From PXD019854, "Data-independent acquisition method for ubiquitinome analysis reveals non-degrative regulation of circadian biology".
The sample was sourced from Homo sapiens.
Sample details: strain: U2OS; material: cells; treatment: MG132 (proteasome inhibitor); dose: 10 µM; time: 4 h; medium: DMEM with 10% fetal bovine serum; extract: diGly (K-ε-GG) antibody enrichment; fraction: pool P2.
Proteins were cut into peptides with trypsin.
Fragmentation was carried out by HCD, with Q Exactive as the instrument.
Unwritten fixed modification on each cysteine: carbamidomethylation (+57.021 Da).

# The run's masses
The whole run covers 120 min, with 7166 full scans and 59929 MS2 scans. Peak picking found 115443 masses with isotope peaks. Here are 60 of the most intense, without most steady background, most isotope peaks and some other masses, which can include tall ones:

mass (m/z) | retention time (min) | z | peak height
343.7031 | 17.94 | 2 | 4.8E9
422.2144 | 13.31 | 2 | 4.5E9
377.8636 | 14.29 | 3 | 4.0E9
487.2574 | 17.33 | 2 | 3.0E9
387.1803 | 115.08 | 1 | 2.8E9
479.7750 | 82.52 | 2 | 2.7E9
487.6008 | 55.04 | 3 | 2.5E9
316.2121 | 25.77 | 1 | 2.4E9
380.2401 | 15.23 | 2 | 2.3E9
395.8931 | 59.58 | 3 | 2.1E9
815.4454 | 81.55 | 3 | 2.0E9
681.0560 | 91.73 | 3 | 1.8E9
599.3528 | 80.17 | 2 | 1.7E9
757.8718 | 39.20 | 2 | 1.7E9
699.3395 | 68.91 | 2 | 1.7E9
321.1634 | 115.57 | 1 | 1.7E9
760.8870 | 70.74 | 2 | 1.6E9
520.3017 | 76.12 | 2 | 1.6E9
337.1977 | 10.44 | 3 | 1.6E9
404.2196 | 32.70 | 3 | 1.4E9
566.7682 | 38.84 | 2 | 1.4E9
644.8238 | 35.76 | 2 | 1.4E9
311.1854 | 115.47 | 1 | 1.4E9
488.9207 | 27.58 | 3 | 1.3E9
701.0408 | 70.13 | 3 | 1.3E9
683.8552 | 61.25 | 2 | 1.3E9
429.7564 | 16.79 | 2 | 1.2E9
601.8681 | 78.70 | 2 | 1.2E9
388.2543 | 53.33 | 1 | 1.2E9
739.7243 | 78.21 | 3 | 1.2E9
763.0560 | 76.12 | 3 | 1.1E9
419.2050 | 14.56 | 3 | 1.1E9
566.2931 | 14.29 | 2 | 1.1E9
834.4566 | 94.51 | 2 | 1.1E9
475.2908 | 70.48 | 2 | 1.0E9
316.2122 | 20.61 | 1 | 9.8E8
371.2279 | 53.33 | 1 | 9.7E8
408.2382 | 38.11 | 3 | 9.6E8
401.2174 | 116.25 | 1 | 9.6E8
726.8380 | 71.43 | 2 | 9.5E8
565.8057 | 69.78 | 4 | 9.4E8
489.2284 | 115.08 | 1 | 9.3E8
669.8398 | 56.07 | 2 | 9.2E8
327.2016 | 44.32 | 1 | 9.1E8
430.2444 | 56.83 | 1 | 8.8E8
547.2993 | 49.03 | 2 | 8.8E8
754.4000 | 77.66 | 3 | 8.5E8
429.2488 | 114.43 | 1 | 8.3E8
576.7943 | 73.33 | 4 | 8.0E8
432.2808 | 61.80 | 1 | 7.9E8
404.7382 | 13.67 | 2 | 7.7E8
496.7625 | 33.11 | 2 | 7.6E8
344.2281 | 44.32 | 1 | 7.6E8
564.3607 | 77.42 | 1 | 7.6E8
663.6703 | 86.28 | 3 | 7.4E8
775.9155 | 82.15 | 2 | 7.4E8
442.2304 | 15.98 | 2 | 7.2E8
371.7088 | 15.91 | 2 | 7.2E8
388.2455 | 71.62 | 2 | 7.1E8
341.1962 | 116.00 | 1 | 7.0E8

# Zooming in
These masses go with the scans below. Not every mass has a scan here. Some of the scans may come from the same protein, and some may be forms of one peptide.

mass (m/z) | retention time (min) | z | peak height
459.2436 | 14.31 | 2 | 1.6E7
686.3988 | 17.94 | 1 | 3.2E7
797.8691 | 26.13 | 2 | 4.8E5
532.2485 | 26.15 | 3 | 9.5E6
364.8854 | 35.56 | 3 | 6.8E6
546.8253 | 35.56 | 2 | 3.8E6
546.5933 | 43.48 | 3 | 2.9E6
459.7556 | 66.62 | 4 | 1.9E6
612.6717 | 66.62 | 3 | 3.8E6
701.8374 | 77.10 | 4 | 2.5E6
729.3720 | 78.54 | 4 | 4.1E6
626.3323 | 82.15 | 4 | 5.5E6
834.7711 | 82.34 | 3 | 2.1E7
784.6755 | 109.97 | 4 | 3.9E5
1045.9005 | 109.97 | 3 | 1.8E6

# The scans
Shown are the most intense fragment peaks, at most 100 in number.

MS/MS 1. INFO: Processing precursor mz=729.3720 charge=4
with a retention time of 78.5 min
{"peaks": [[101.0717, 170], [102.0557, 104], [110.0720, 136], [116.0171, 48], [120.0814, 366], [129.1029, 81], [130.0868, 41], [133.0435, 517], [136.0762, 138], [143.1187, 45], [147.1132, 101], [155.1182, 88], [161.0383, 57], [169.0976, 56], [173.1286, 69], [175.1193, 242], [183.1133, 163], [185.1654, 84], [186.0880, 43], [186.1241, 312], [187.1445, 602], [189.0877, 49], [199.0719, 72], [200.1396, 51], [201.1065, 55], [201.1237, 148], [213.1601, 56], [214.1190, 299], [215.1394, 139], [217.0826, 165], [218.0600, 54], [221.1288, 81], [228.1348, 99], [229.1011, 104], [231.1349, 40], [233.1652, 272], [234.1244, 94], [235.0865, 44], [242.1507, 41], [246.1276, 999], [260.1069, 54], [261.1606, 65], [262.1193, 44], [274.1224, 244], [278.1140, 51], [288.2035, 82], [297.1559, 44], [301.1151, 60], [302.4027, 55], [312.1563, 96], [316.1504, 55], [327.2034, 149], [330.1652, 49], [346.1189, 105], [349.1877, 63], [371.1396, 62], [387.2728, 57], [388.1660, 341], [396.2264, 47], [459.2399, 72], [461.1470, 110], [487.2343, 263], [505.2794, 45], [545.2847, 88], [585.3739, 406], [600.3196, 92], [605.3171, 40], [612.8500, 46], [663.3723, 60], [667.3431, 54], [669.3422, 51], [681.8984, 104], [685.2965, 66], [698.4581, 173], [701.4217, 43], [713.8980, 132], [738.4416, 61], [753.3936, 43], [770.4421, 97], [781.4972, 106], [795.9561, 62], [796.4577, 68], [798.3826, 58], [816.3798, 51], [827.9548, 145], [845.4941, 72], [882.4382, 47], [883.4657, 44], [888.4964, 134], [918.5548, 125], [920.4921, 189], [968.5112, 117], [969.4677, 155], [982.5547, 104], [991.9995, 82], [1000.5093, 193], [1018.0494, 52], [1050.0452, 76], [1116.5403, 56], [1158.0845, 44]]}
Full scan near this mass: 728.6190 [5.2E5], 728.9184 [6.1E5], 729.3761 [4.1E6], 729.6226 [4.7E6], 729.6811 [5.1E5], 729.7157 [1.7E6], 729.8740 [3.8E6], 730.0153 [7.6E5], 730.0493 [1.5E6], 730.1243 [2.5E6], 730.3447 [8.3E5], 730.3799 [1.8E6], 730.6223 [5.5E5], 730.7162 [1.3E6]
Peak identities: Imm-Q (101.0717) | Imm-E (102.0557) | Imm-H (110.0720) | a1 (133.0435) | internal-LS-CO (173.1286) | y1 (175.1193) | internal-LS-H2O (183.1133) | internal-VL-CO (185.1654) | internal-GQ (186.0880) | internal-NV-CO (186.1241) | internal-IT-CO (187.1445) | internal-SE-CO (189.0877) | internal-SE-H2O (199.0719) | internal-IN-CO (200.1396) | internal-LS (201.1237) | internal-VL (213.1601) | internal-NV (214.1190) | internal-IT (215.1394) | internal-SE (217.0826) | internal-CG (218.0600) | internal-IN (228.1348) | a2 (246.1276) | internal-VC (260.1069) | b2 (274.1224) | y2 (288.2035) | internal-GQD (301.1151) | internal-LSE-H2O (312.1563) | internal-SEV (316.1504) | internal-INV (327.2034) | internal-LSE (330.1652) | internal-CGQ (346.1189) | b3-NH3 (371.1396) | y3 (387.2728) | b3 (388.1660) | a4 (459.2399) | internal-CGQD (461.1470) | b4 (487.2343) | y5 (585.3739) | b5 (600.3196) | y9(2+) (612.8500) | y10(2+) (663.3723) | y16(3+) (667.3431) | b6-H2O (669.3422) | y11-CH4SO(2+) (681.8984) | y6 (698.4581) | y11(2+) (713.8980) | y12-CH4SO(2+) (738.4416) | y12(2+) (770.4421) | y7-CH4SO (781.4972) | y13-CH4SO(2+) (795.9561) | y13-CH4SO(2+) iso1 (796.4577) | b7-H2O (798.3826) | y13(2+) (827.9548) | y7 (845.4941) | y14-NH3(2+) (883.4657) | y15-CH4SO(2+) (888.4964) | y8-CH4SO (918.5548) | y15(2+) (920.4921) | y16-CH4SO(2+) (968.5112) | y8 (982.5547) | y16-NH3(2+) (991.9995) | y16(2+) (1000.5093) | y17-CH4SO(2+) (1018.0494) | y17(2+) (1050.0452) | y19(2+) (1158.0845)
Top candidate: CINVLSEVCGQDITTK(gg)HM(ox)LPTVLR
Chance of being right: 99%
Lower-ranked matches: none found

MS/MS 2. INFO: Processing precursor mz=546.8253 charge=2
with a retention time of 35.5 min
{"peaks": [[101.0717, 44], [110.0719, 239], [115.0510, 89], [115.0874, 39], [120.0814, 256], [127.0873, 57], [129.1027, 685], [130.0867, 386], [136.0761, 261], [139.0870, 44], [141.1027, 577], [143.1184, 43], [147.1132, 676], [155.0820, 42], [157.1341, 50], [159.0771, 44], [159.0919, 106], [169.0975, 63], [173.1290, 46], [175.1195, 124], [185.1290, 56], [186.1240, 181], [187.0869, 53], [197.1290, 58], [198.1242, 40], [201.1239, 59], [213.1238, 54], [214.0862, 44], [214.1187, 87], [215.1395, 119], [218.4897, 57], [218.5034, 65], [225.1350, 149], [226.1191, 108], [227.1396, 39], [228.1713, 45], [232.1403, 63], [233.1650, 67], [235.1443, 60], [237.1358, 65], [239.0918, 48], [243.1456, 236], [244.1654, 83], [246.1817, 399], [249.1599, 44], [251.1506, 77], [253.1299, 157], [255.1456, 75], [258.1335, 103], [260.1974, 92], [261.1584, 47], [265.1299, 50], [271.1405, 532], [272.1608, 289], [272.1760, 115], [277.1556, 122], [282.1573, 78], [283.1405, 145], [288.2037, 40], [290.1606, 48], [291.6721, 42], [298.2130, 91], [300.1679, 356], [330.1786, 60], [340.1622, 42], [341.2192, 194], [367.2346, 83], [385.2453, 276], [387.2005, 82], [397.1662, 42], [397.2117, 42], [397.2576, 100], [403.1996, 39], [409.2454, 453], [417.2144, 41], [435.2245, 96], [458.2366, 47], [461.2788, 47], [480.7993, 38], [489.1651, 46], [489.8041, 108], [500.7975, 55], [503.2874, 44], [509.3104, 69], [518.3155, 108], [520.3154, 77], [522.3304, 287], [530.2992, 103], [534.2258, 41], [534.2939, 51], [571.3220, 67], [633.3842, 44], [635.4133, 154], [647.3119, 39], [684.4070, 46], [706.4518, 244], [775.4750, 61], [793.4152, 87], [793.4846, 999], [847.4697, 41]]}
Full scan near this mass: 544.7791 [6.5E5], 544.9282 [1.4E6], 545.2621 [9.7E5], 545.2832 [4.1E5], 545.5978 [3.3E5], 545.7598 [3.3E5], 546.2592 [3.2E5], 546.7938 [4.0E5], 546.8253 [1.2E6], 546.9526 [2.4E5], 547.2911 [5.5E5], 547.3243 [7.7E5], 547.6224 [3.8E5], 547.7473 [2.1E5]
Peak identities: y1-H2O (129.1027) | y1-NH3 (130.0867) | Imm-Y (136.0761) | y1 (147.1132) | y2-H2O (228.1713) | y2 (246.1817) | internal-SAI (272.1608) | a2 (272.1760) | b5-H2O(2+) (277.1556) | b2-H2O (282.1573) | b2-NH3 (283.1405) | internal-AIL (298.2130) | b2 (300.1679) | internal-SAIL (385.2453) | b3 (387.2005) | y3 (409.2454) | b4 (458.2366) | internal-AILY (461.2788) | y8-H2O(2+) (509.3104) | y8(2+) (518.3155) | y4 (522.3304) | b5 (571.3220) | y5 (635.4133) | b6 (684.4070) | y6 (706.4518) | y7-H2O (775.4750) | y7 (793.4846) | b7 (847.4697)
Top candidate: GK(gg)SAILYVK
Chance of being right: 99%
Lower-ranked matches: none found

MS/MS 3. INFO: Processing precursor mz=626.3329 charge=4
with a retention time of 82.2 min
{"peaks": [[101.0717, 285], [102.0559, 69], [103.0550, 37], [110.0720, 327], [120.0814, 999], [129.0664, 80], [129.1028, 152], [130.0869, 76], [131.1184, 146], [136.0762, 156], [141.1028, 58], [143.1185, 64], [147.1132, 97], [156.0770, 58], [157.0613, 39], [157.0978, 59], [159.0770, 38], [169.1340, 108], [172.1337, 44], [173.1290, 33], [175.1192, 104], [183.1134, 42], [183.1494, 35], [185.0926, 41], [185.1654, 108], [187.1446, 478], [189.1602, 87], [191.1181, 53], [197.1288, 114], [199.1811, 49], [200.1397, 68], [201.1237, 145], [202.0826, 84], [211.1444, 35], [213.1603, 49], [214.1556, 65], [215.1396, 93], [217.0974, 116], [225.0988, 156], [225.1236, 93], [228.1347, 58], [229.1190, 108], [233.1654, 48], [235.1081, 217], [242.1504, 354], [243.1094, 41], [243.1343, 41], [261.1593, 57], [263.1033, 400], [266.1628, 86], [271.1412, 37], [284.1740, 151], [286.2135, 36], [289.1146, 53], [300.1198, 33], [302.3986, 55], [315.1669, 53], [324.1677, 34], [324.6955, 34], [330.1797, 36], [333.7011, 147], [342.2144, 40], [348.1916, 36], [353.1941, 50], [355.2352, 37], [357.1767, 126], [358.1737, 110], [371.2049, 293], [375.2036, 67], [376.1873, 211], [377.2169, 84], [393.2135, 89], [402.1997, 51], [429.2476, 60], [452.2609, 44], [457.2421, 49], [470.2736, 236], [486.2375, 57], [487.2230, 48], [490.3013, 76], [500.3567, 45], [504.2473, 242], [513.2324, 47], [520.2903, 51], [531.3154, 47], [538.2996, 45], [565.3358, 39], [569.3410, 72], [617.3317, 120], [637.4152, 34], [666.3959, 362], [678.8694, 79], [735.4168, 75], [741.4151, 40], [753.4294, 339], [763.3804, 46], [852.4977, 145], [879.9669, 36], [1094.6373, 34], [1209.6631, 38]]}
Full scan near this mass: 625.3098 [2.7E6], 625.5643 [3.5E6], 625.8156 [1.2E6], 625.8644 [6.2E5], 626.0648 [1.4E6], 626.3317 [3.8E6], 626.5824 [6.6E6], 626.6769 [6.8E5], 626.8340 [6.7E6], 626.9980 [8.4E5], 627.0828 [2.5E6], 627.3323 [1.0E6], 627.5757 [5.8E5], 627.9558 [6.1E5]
Peak identities: Imm-Q (101.0717) | Imm-H (110.0720) | Imm-F (120.0814) | y1-H2O (129.1028) | y1-NH3 (130.0869) | y1 (147.1132) | internal-SP-CO (157.0978) | internal-PV-CO (169.1340) | internal-SP (185.0926) | internal-PV (197.1288) | internal-NL-CO (200.1397) | internal-DL-CO (201.1237) | internal-SN (202.0826) | internal-LQ-CO (214.1556) | internal-SH (225.0988) | internal-NL (228.1347) | internal-DL (229.1190) | internal-LF-CO (233.1654) | a2 (235.1081) | internal-LQ (242.1504) | internal-LF (261.1593) | b2 (263.1033) | y2-H2O (266.1628) | y2 (284.1740) | internal-SSN (289.1146) | internal-SNL (315.1669) | internal-VSH (324.1677) | y6-H2O(2+) (324.6955) | y6(2+) (333.7011) | internal-K(gg)V (342.2144) | a3 (348.1916) | y3-H2O (353.1941) | internal-LQI (355.2352) | internal-DLQ (357.1767) | b3-H2O (358.1737) | y3 (371.2049) | internal-NLF (375.2036) | b3 (376.1873) | y7(2+) (377.2169) | internal-SSNL (402.1997) | internal-K(gg)VS (429.2476) | y4-H2O (452.2609) | internal-DK(gg)V (457.2421) | y4 (470.2736) | b4-H2O (486.2375) | b4-NH3 (487.2230) | b4 (504.2473) | internal-PVVSH (520.2903) | y5 (569.3410) | b5 (617.3317) | y6 (666.3959) | y11(2+) (678.8694) | y12(2+) (735.4168) | y7 (753.4294) | y8 (852.4977) | y9 (1094.6373) | y10 (1209.6631)
Top candidate: FDLQIQSSNLFDK(gg)VSPVVSHK
Chance of being right: 99%
Lower-ranked matches: none found

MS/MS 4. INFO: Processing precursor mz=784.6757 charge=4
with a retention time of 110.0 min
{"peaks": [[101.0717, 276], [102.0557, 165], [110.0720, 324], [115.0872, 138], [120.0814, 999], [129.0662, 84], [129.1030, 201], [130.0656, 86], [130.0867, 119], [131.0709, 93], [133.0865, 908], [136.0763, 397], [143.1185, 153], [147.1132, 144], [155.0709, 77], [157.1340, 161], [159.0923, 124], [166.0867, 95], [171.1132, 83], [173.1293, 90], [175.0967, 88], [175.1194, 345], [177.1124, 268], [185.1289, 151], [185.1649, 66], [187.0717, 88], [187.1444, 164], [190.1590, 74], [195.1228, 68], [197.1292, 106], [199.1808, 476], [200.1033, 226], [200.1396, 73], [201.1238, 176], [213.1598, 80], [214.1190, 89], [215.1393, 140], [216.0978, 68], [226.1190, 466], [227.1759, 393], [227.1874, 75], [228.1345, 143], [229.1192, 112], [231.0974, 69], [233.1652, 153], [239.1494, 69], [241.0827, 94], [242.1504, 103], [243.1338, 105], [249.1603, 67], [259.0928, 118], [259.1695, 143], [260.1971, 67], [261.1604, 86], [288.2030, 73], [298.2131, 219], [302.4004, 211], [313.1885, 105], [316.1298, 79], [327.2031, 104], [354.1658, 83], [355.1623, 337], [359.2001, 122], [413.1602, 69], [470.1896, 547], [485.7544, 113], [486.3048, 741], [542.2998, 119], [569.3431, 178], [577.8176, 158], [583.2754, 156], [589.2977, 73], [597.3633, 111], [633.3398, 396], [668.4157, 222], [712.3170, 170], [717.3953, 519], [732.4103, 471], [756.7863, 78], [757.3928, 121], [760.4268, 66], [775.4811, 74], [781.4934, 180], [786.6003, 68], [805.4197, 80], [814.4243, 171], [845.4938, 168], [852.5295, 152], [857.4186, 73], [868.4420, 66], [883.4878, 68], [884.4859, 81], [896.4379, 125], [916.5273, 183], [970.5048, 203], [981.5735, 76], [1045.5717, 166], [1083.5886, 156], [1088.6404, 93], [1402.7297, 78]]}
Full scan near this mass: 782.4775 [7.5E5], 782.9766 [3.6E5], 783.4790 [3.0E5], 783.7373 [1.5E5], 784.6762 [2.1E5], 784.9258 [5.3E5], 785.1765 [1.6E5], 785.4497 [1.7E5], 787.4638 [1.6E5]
Peak identities: Imm-Q (101.0717) | Imm-E (102.0557) | y1 (175.1194) | a2 (199.1808) | b2 (227.1759) | y2 (288.2030) | b3 (298.2131) | internal-IAQ (313.1885) | internal-VNI (327.2031) | internal-PQE (355.1623) | internal-PQED (470.1896) | y4 (486.3048) | y5-CH4SO (569.3431) | internal-PQEDL (583.2754) | b6 (597.3633) | y5 (633.3398) | internal-PQEDLE (712.3170) | y6 (732.4103) | b7 (757.3928) | y7-CH4SO (781.4934) | y14-H2O(2+) (805.4197) | y14(2+) (814.4243) | y7 (845.4938) | y8-CH4SO (852.5295) | y8 (916.5273) | b9 (970.5048) | y9-CH4SO (981.5735) | y9 (1045.5717) | b10 (1083.5886) | y12 (1402.7297)
Top candidate: LLAVEACVNIAQLLPQEDLEALVM(ox)PTLR
Chance of being right: 99%
Lower-ranked matches: none found

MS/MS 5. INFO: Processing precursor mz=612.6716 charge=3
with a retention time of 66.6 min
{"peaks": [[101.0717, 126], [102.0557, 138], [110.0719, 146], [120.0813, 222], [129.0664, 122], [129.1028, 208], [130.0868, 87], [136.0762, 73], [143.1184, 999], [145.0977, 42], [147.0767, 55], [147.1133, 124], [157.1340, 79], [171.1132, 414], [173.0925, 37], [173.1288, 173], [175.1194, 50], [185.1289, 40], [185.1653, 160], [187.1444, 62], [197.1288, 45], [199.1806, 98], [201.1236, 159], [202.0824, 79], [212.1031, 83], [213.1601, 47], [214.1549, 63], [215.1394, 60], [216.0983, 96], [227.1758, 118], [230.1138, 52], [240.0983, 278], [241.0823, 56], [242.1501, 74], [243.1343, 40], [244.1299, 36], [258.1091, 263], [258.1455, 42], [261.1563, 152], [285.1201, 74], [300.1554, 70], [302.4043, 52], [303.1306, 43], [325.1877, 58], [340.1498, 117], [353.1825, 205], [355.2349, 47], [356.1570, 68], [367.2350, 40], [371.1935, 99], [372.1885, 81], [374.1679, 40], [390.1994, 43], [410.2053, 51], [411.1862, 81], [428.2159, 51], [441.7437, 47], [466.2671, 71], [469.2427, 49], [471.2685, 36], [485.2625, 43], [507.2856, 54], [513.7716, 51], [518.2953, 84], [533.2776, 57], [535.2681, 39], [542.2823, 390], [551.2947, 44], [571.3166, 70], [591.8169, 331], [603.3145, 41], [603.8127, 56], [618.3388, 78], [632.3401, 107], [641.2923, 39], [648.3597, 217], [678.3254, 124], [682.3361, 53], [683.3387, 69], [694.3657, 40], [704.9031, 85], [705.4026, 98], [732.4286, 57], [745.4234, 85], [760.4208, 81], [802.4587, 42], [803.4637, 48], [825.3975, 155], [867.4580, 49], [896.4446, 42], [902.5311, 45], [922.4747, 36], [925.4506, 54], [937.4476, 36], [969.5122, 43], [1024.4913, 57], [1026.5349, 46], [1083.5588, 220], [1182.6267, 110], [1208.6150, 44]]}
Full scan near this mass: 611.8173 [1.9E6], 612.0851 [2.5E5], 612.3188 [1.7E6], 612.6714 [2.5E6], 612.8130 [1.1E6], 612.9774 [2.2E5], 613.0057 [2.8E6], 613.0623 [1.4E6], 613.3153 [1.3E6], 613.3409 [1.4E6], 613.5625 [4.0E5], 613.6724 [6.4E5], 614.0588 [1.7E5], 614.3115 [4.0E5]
Peak identities: Imm-Q (101.0717) | Imm-E (102.0557) | Imm-H (110.0719) | y1-H2O (129.1028) | y1-NH3 (130.0868) | a2 (143.1184) | y1 (147.1133) | b2 (171.1132) | internal-LV-CO (185.1653) | internal-LL-CO (199.1806) | internal-GGS (202.0824) | internal-LV (213.1601) | internal-QL-CO (214.1549) | internal-LE-CO (215.1394) | internal-LL (227.1758) | internal-EQ-CO (230.1138) | internal-EQ-H2O (240.0983) | internal-QL (242.1501) | internal-LE (243.1343) | y2-NH3 (244.1299) | internal-EQ (258.1091) | y2 (261.1563) | b3 (300.1554) | internal-LEQ-H2O (353.1825) | internal-QLL (355.2349) | internal-LEQ (371.1935) | y3-H2O (372.1885) | y3 (390.1994) | b4-H2O (410.2053) | b4-NH3 (411.1862) | b4 (428.2159) | y6(2+) (441.7437) | y7(2+) (485.2625) | y8(2+) (513.7716) | y9-H2O(2+) (533.2776) | y9(2+) (542.2823) | y10(2+) (591.8169) | y4 (632.3401) | y11(2+) (648.3597) | y12(2+) (704.9031) | y12(2+) iso1 (705.4026) | y5 (745.4234) | y13-NH3(2+) (760.4208) | y7 (969.5122) | y8 (1026.5349) | y9 (1083.5588) | y10 (1182.6267)
Top candidate: GLEQLLVGGSHLK(gg)ENK
Chance of being right: 99%
Lower-ranked matches: none found

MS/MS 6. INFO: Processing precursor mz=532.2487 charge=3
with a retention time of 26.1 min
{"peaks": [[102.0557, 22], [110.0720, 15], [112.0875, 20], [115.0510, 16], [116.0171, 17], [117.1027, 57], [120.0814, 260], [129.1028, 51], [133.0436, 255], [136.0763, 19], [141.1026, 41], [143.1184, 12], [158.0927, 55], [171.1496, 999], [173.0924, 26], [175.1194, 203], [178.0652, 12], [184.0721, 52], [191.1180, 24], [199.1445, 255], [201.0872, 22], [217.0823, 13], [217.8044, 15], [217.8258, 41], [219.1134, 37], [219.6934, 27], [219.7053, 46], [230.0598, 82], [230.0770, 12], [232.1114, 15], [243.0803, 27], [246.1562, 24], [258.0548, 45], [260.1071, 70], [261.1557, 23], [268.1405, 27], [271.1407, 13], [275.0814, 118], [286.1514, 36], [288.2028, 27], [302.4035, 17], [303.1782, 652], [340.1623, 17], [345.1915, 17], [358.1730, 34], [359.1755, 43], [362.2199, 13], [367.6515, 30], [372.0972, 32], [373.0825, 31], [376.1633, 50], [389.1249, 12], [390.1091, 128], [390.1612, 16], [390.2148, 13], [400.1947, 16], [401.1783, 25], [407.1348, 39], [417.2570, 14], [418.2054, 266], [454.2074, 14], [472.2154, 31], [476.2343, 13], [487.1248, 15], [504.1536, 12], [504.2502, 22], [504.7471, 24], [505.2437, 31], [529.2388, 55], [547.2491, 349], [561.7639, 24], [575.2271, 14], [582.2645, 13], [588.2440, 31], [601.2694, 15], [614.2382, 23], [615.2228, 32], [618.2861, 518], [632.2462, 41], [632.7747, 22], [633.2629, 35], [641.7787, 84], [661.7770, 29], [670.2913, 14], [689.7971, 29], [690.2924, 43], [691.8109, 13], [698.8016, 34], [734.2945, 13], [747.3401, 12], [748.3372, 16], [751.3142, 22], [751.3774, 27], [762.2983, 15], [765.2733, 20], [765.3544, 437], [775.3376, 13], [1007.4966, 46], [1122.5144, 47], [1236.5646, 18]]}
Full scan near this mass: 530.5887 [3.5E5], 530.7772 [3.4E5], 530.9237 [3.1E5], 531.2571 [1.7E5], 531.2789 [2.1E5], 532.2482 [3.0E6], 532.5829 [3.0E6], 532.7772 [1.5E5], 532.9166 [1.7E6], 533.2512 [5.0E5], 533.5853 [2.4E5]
Peak identities: Imm-E (102.0557) | Imm-R-NH3 (112.0875) | Imm-F (120.0814) | Imm-C(cam) (133.0436) | y1-NH3 (158.0927) | a2 (171.1496) | internal-AE-CO (173.0924) | y1 (175.1194) | internal-FA-CO (191.1180) | b2 (199.1445) | internal-AE (201.0872) | internal-FA (219.1134) | internal-ND (230.0770) | internal-VC-CO (232.1114) | y2 (246.1562) | internal-VC (260.1071) | internal-CN (275.0814) | y3-NH3 (286.1514) | y3 (303.1782) | internal-DK(gg) (358.1730) | b3 (359.1755) | internal-K(gg)F-CO (362.2199) | internal-CND (390.1091) | internal-K(gg)F (390.2148) | y4-H2O (400.1947) | y4-NH3 (401.1783) | y4 (418.2054) | internal-NDK(gg) (472.2154) | y8(2+) (504.2502) | y8(2+) iso1 (504.7471) | internal-DK(gg)F (505.2437) | y5-H2O (529.2388) | y5 (547.2491) | y9(2+) (561.7639) | b5 (588.2440) | y6 (618.2861) | internal-CNDK(gg) (632.2462) | y11-H2O(2+) (689.7971) | y11-NH3(2+) (690.2924) | y11(2+) (698.8016) | y7-H2O (747.3401) | y12(2+) (748.3372) | y7 (765.3544) | y8 (1007.4966) | y9 (1122.5144) | y10 (1236.5646)
Top candidate: VVCNDK(gg)FAEDGAR
Chance of being right: 99%
Lower-ranked matches: none found

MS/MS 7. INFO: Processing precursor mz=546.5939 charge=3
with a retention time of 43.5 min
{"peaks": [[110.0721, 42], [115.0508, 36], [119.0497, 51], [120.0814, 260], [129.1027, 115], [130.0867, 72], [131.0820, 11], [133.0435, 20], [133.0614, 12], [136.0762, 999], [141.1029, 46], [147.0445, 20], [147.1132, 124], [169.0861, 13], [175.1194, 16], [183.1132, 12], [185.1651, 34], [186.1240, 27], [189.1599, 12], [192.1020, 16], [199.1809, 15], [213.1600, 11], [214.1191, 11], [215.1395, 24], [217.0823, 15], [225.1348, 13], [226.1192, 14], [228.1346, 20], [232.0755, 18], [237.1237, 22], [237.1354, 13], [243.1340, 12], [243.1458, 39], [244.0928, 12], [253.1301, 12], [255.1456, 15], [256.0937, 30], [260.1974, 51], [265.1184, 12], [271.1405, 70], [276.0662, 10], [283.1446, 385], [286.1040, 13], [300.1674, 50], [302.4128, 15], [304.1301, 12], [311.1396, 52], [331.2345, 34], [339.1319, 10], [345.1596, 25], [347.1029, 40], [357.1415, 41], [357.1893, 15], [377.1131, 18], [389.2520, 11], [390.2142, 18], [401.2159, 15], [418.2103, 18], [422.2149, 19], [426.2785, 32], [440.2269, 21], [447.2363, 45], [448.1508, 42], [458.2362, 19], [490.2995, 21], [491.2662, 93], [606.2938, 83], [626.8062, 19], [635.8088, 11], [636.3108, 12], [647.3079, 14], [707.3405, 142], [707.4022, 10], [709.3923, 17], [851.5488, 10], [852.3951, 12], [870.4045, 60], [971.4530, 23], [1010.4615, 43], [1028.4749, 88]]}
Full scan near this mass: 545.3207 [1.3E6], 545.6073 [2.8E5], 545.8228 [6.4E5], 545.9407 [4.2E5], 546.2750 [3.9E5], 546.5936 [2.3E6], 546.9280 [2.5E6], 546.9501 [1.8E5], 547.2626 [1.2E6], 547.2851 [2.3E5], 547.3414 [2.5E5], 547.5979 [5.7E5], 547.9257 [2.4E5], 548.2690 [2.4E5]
Peak identities: Imm-F (120.0814) | y1-H2O (129.1027) | y1-NH3 (130.0867) | Imm-C(cam) (133.0435) | Imm-Y (136.0762) | y1 (147.1132) | internal-TD (217.0823) | internal-CA (232.0755) | internal-TY-CO (237.1237) | y2 (260.1974) | internal-TY (265.1184) | internal-DC (276.0662) | a2 (283.1446) | internal-GK(gg) (300.1674) | b2 (311.1396) | y3 (331.2345) | internal-CAI (345.1596) | internal-DCA (347.1029) | internal-GK(gg)G (357.1893) | internal-TDC (377.1131) | internal-K(gg)GT (401.2159) | internal-FGK(gg) (447.2363) | internal-TDCA (448.1508) | internal-GK(gg)GT (458.2362) | y4 (491.2662) | y5 (606.2938) | y10-H2O(2+) (626.8062) | y10(2+) (635.8088) | y10(2+) iso1 (636.3108) | y6 (707.3405) | y7-H2O (852.3951) | y7 (870.4045) | y8 (971.4530) | y9-H2O (1010.4615) | y9 (1028.4749)
Top candidate: YFGK(gg)GTYTDCAIK
Chance of being right: 99%
Lower-ranked matches: none found

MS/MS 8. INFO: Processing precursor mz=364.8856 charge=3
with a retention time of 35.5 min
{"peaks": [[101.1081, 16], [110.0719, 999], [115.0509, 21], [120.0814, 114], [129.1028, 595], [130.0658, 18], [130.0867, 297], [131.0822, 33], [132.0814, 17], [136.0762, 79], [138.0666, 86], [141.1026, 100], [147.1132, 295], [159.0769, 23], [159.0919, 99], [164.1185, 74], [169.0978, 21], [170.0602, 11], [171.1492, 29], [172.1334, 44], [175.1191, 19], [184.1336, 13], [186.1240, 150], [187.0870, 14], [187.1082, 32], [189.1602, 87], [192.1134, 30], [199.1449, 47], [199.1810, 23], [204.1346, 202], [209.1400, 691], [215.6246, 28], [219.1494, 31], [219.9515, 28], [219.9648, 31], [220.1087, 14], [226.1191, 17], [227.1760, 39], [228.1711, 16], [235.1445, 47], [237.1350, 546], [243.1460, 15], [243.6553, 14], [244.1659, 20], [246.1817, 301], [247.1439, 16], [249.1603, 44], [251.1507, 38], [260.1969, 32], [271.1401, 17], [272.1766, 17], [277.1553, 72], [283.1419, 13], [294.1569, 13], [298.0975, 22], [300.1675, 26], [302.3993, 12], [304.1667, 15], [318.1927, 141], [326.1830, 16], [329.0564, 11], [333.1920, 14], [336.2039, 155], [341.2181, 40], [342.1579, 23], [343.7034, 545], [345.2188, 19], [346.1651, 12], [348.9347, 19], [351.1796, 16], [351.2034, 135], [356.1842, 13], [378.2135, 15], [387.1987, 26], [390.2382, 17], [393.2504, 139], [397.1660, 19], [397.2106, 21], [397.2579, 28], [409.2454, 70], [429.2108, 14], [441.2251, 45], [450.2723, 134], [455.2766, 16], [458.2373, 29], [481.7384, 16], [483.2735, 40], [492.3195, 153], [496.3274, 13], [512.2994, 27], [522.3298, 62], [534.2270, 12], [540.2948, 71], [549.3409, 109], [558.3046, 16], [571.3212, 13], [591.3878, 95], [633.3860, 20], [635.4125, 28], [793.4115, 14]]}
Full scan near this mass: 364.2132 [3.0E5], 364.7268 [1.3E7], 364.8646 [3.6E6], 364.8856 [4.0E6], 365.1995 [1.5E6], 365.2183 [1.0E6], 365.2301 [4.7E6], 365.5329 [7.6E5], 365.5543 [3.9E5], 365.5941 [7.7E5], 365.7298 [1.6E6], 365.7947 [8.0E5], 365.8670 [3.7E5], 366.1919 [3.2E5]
Same neutral mass as scan 2, at another charge and at about the same time. Recurring here: scan 2's b3, b4, b5, y1, y2, y3, y4 and y5.
Peak identities: Imm-K (101.1081) | y1-H2O (129.1028) | y1-NH3 (130.0867) | Imm-Y (136.0762) | y1 (147.1132) | y2-H2O (228.1711) | y2 (246.1817) | b5-H2O(2+) (277.1553) | b2-NH3 (283.1419) | b2 (300.1675) | y6-NH3(2+) (345.2188) | b3 (387.1987) | y3 (409.2454) | b4 (458.2373) | y4 (522.3298) | b5 (571.3212) | y5 (635.4125)
Top candidate: GK(gg)SAILYVK
Chance of being right: 99%
Lower-ranked matches: none found
Likely also present: LWCHVHLK/3 at m/z 364.86, with y2 (260.1969) | y3 (397.2579) | y4 (496.3274) | y5 (633.3860) | y6 (793.4115)

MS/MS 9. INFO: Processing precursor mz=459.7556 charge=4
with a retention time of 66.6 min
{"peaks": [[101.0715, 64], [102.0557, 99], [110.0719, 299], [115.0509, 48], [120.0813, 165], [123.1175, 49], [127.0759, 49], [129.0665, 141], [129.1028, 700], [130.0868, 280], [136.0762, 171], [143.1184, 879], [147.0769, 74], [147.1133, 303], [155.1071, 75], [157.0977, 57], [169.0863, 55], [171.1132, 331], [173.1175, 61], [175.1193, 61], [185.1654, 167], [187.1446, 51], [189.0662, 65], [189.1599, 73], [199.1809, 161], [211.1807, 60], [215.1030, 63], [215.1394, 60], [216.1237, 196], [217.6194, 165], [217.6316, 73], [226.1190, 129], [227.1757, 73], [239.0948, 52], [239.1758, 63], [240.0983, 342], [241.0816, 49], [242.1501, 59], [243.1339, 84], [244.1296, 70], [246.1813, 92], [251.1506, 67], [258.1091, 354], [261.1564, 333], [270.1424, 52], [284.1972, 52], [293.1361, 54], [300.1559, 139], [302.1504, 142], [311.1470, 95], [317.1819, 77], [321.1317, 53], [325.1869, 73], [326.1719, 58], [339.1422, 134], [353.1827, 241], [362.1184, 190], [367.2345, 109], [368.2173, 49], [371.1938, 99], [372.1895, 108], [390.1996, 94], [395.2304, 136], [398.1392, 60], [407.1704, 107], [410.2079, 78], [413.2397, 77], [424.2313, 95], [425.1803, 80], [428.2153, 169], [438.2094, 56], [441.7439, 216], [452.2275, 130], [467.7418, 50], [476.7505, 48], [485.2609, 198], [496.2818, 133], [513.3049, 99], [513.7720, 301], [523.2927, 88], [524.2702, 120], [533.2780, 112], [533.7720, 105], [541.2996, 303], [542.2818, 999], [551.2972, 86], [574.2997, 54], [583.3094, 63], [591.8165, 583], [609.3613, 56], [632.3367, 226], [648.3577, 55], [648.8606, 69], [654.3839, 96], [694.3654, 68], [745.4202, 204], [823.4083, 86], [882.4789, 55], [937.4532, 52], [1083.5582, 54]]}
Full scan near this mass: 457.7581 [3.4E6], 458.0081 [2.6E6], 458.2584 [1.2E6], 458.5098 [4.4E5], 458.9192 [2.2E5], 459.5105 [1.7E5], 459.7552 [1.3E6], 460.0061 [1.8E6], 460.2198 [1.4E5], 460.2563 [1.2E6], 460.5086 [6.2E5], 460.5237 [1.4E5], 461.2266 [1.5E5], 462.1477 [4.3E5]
The same neutral mass as scan 5, in a different charge state and at about the same time. Shared peaks include that scan's y5, y6(2+), y7(2+), y8(2+), y9, y9(2+), y10(2+) and y11(2+).
Peak identities: Imm-Q (101.0715) | Imm-E (102.0557) | Imm-H (110.0719) | internal-GG (115.0509) | y1-H2O (129.1028) | y1-NH3 (130.0868) | a2 (143.1184) | y1 (147.1133) | internal-VG (157.0977) | b2 (171.1132) | internal-LL-CO (199.1809) | internal-LE-CO (215.1394) | internal-LL (227.1757) | internal-EQ-H2O (240.0983) | internal-QL (242.1501) | internal-LE (243.1339) | y2-NH3 (244.1296) | internal-HL (251.1506) | internal-EQ (258.1091) | y2 (261.1564) | b3 (300.1559) | internal-GGSH (339.1422) | internal-LEQ-H2O (353.1827) | internal-LEQ (371.1938) | y3-H2O (372.1895) | y3 (390.1996) | b4-H2O (410.2079) | b4 (428.2153) | y6(2+) (441.7439) | y7-NH3(2+) (476.7505) | y7(2+) (485.2609) | a5 (513.3049) | y8(2+) (513.7720) | b5-H2O (523.2927) | b5-NH3 (524.2702) | y9-H2O(2+) (533.2780) | y9-NH3(2+) (533.7720) | b5 (541.2996) | y9(2+) (542.2818) | y10(2+) (591.8165) | y4 (632.3367) | y11(2+) (648.3577) | y11(2+) iso1 (648.8606) | b6 (654.3839) | y5 (745.4202) | y6 (882.4789) | y9 (1083.5582)
Top candidate: GLEQLLVGGSHLK(gg)ENK
Chance of being right: 99%
Lower-ranked matches: none found

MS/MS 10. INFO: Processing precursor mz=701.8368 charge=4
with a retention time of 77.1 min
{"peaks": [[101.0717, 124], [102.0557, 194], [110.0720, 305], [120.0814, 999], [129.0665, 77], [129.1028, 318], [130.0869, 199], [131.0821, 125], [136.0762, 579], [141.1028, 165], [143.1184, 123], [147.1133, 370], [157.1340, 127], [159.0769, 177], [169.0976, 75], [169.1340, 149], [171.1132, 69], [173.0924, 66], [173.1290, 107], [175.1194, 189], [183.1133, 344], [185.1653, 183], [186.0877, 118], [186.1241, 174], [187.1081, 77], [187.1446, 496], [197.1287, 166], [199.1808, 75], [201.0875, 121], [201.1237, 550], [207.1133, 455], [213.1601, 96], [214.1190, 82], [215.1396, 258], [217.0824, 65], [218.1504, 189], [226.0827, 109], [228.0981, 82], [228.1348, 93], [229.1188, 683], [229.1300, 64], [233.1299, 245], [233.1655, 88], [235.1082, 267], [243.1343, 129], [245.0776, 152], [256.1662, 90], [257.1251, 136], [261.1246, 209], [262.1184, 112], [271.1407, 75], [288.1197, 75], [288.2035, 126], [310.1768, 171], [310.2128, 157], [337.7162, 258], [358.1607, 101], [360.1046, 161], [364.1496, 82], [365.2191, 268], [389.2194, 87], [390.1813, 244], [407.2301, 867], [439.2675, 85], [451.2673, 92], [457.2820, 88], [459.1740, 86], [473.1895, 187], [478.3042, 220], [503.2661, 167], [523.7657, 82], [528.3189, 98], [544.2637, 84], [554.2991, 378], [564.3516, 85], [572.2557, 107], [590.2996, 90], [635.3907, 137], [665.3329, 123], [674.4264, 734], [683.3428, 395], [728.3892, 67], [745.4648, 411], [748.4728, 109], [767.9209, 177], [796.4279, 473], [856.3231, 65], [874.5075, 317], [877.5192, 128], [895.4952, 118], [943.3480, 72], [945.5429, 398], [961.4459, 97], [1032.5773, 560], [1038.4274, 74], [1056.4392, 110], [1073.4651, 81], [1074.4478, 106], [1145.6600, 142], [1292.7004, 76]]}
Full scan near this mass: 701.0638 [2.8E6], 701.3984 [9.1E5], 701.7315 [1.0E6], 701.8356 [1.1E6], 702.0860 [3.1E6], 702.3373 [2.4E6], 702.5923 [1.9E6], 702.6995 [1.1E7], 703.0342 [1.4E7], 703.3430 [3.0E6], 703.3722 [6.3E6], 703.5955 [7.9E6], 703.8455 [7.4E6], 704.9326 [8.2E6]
Peak identities: Imm-Q (101.0717) | a1 (102.0557) | Imm-H (110.0720) | Imm-F (120.0814) | y1-H2O (129.1028) | y1-NH3 (130.0869) | Imm-Y (136.0762) | y1 (147.1133) | a2 (217.0824) | b2 (245.0776) | y2 (310.1768) | y3-H2O (389.2194) | y3 (407.2301) | y4 (554.2991) | y5-H2O (665.3329) | y5 (683.3428) | y6 (796.4279) | b7-H2O (856.3231) | y7 (895.4952) | b8-H2O (943.3480) | b9-H2O (1056.4392) | b9 (1074.4478)
Top candidate: EN(deam)QNHSYSLK(gg)SSASFNVIEFPYK
Chance of being right: 70%
Lower-ranked matches: ENQN(deam)HSYSLK(gg)SSASFNVIEFPYK 15%

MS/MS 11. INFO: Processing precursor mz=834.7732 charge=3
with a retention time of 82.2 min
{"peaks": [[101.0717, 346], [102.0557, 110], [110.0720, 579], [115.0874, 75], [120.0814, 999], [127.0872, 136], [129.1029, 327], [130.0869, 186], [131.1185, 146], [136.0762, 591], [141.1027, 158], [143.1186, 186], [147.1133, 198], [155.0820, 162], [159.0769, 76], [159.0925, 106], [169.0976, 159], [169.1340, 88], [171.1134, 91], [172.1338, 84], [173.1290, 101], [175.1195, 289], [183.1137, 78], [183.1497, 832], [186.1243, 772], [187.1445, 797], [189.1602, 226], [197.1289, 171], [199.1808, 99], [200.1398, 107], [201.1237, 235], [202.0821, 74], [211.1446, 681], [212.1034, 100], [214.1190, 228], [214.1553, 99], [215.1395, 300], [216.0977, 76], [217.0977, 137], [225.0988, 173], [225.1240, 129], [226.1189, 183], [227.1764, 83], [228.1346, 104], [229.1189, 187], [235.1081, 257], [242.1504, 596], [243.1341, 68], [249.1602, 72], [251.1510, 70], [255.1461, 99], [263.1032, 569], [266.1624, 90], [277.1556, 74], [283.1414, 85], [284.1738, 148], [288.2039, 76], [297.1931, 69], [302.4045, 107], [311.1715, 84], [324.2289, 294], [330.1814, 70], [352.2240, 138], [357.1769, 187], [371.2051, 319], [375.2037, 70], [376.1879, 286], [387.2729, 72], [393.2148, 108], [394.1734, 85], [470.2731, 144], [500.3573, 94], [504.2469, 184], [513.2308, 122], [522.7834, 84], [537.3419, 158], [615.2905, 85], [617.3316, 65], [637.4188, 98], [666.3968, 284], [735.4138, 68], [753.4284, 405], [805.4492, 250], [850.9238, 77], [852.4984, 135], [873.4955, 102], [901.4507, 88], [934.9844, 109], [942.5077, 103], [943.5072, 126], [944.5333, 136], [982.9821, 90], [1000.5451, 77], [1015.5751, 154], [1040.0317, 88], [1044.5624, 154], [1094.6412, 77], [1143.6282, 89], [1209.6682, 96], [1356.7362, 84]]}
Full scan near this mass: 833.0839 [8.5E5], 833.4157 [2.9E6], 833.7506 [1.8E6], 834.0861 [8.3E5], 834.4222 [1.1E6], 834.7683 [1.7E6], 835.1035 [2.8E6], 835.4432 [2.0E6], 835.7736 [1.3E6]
The same neutral mass as scan 3, in a different charge state and at about the same time. Shared peaks include that scan's y3, y4, y6, y7, y8, y9, y10 and y12(2+).
Peak identities: Imm-Q (101.0717) | Imm-H (110.0720) | Imm-F (120.0814) | y1-H2O (129.1029) | y1-NH3 (130.0869) | y1 (147.1133) | a2 (235.1081) | b2 (263.1032) | y2-H2O (266.1624) | y2 (284.1738) | internal-DLQ (357.1769) | y3 (371.2051) | internal-NLF (375.2037) | b3 (376.1879) | y4 (470.2731) | b4 (504.2469) | b5 (617.3316) | y6 (666.3968) | y12(2+) (735.4138) | y7 (753.4284) | y8 (852.4984) | b8-H2O (901.4507) | y16-NH3(2+) (934.9844) | y9 (1094.6412) | y10 (1209.6682) | y11 (1356.7362)
Top candidate: FDLQIQSSNLFDK(gg)VSPVVSHK
Chance of being right: 99%
Lower-ranked matches: none found

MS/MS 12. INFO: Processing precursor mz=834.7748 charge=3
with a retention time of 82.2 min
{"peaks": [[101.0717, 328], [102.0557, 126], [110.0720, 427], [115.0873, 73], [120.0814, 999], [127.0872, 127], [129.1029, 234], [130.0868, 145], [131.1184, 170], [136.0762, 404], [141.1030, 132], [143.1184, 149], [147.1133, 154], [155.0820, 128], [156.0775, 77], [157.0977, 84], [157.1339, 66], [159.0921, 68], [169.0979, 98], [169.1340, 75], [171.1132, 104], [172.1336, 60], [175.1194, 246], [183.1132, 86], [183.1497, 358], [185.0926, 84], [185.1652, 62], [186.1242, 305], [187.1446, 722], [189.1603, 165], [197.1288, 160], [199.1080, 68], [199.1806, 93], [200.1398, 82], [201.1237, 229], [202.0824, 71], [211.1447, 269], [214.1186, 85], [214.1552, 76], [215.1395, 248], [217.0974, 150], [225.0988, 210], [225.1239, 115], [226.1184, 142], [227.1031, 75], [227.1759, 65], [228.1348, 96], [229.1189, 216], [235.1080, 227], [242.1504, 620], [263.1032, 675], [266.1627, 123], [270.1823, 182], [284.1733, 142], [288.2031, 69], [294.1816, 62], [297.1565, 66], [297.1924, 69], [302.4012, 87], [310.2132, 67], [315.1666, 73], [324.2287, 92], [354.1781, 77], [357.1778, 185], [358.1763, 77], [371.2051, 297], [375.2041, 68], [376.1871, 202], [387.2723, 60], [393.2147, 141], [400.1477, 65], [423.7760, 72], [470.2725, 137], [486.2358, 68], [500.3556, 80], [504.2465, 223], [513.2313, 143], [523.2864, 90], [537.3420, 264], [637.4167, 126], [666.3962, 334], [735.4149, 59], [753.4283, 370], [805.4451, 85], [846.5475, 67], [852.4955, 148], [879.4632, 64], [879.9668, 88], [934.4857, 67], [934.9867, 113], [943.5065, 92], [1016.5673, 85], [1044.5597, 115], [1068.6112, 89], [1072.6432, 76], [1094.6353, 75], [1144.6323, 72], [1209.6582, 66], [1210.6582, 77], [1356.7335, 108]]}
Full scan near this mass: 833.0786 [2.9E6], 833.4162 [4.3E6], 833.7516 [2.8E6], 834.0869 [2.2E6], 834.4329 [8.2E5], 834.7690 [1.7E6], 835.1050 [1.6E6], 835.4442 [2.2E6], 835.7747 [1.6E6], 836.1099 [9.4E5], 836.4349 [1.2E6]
The same neutral mass as scan 3, at another charge and at about the same time. Recurring here: that scan's y3, y4, y6, y7, y8, y9, y10 and y12(2+).
Peak identities: Imm-Q (101.0717) | Imm-H (110.0720) | Imm-F (120.0814) | y1-H2O (129.1029) | y1-NH3 (130.0868) | y1 (147.1133) | a2 (235.1080) | b2 (263.1032) | y2-H2O (266.1627) | y2 (284.1733) | internal-SNL-H2O (297.1565) | internal-SNL (315.1666) | y3-NH3 (354.1781) | internal-DLQ (357.1778) | b3-H2O (358.1763) | y3 (371.2051) | internal-NLF (375.2041) | b3 (376.1871) | y4 (470.2725) | b4-H2O (486.2358) | b4 (504.2465) | y6 (666.3962) | y12(2+) (735.4149) | y7 (753.4283) | y8 (852.4955) | y15(2+) (879.4632) | y15(2+) iso1 (879.9668) | y16-H2O(2+) (934.4857) | y16-NH3(2+) (934.9867) | y9 (1094.6353) | y10 (1209.6582) | y10 iso1 (1210.6582) | y11 (1356.7335)
Top candidate: FDLQIQSSNLFDK(gg)VSPVVSHK
Chance of being right: 99%
Lower-ranked matches: none found

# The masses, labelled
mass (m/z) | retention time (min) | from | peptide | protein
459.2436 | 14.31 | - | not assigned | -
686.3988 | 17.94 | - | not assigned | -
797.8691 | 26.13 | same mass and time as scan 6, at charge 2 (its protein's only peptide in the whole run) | VVCNDK(gg)FAEDGAR | FZD1 (rests on one peptide)
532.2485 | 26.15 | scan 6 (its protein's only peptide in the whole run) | VVCNDK(gg)FAEDGAR | FZD1 (rests on one peptide)
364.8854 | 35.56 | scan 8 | GK(gg)SAILYVK | ITGAV
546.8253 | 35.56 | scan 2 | GK(gg)SAILYVK | ITGAV
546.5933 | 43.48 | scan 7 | YFGK(gg)GTYTDCAIK | COL6A1
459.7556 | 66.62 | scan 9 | GLEQLLVGGSHLK(gg)ENK | COL6A1
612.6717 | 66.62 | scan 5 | GLEQLLVGGSHLK(gg)ENK | COL6A1
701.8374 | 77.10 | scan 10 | EN(deam)QNHSYSLK(gg)SSASFNVIEFPYK (uncertain) | ITGAV
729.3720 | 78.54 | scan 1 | CINVLSEVCGQDITTK(gg)HM(ox)LPTVLR | PPP2R1A
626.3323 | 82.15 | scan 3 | FDLQIQSSNLFDK(gg)VSPVVSHK | ITGAV
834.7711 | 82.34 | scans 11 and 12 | FDLQIQSSNLFDK(gg)VSPVVSHK | ITGAV
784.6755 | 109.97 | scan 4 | LLAVEACVNIAQLLPQEDLEALVM(ox)PTLR | PPP2R1A
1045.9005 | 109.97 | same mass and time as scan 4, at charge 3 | LLAVEACVNIAQLLPQEDLEALVM(ox)PTLR | PPP2R1A

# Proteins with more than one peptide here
- Scans 1 and 4: 2 peptides of Serine/threonine-protein phosphatase 2A 65 kDa regulatory subunit A alpha isoform (PPP2R1A, P30153). These scans cover residues 222-249 and 504-527 of its 589 residues.
- Scans 2, 3, 8, 10, 11 and 12: 3 peptides of Integrin alpha-V (ITGAV, P06756). These scans cover residues 743-763, 922-930 and 942-964 of its 1048 residues.
- Scans 5, 7 and 9: 2 peptides of Collagen alpha-1(VI) chain (COL6A1, P12109). These scans cover residues 122-134 and 136-151 of its 1028 residues.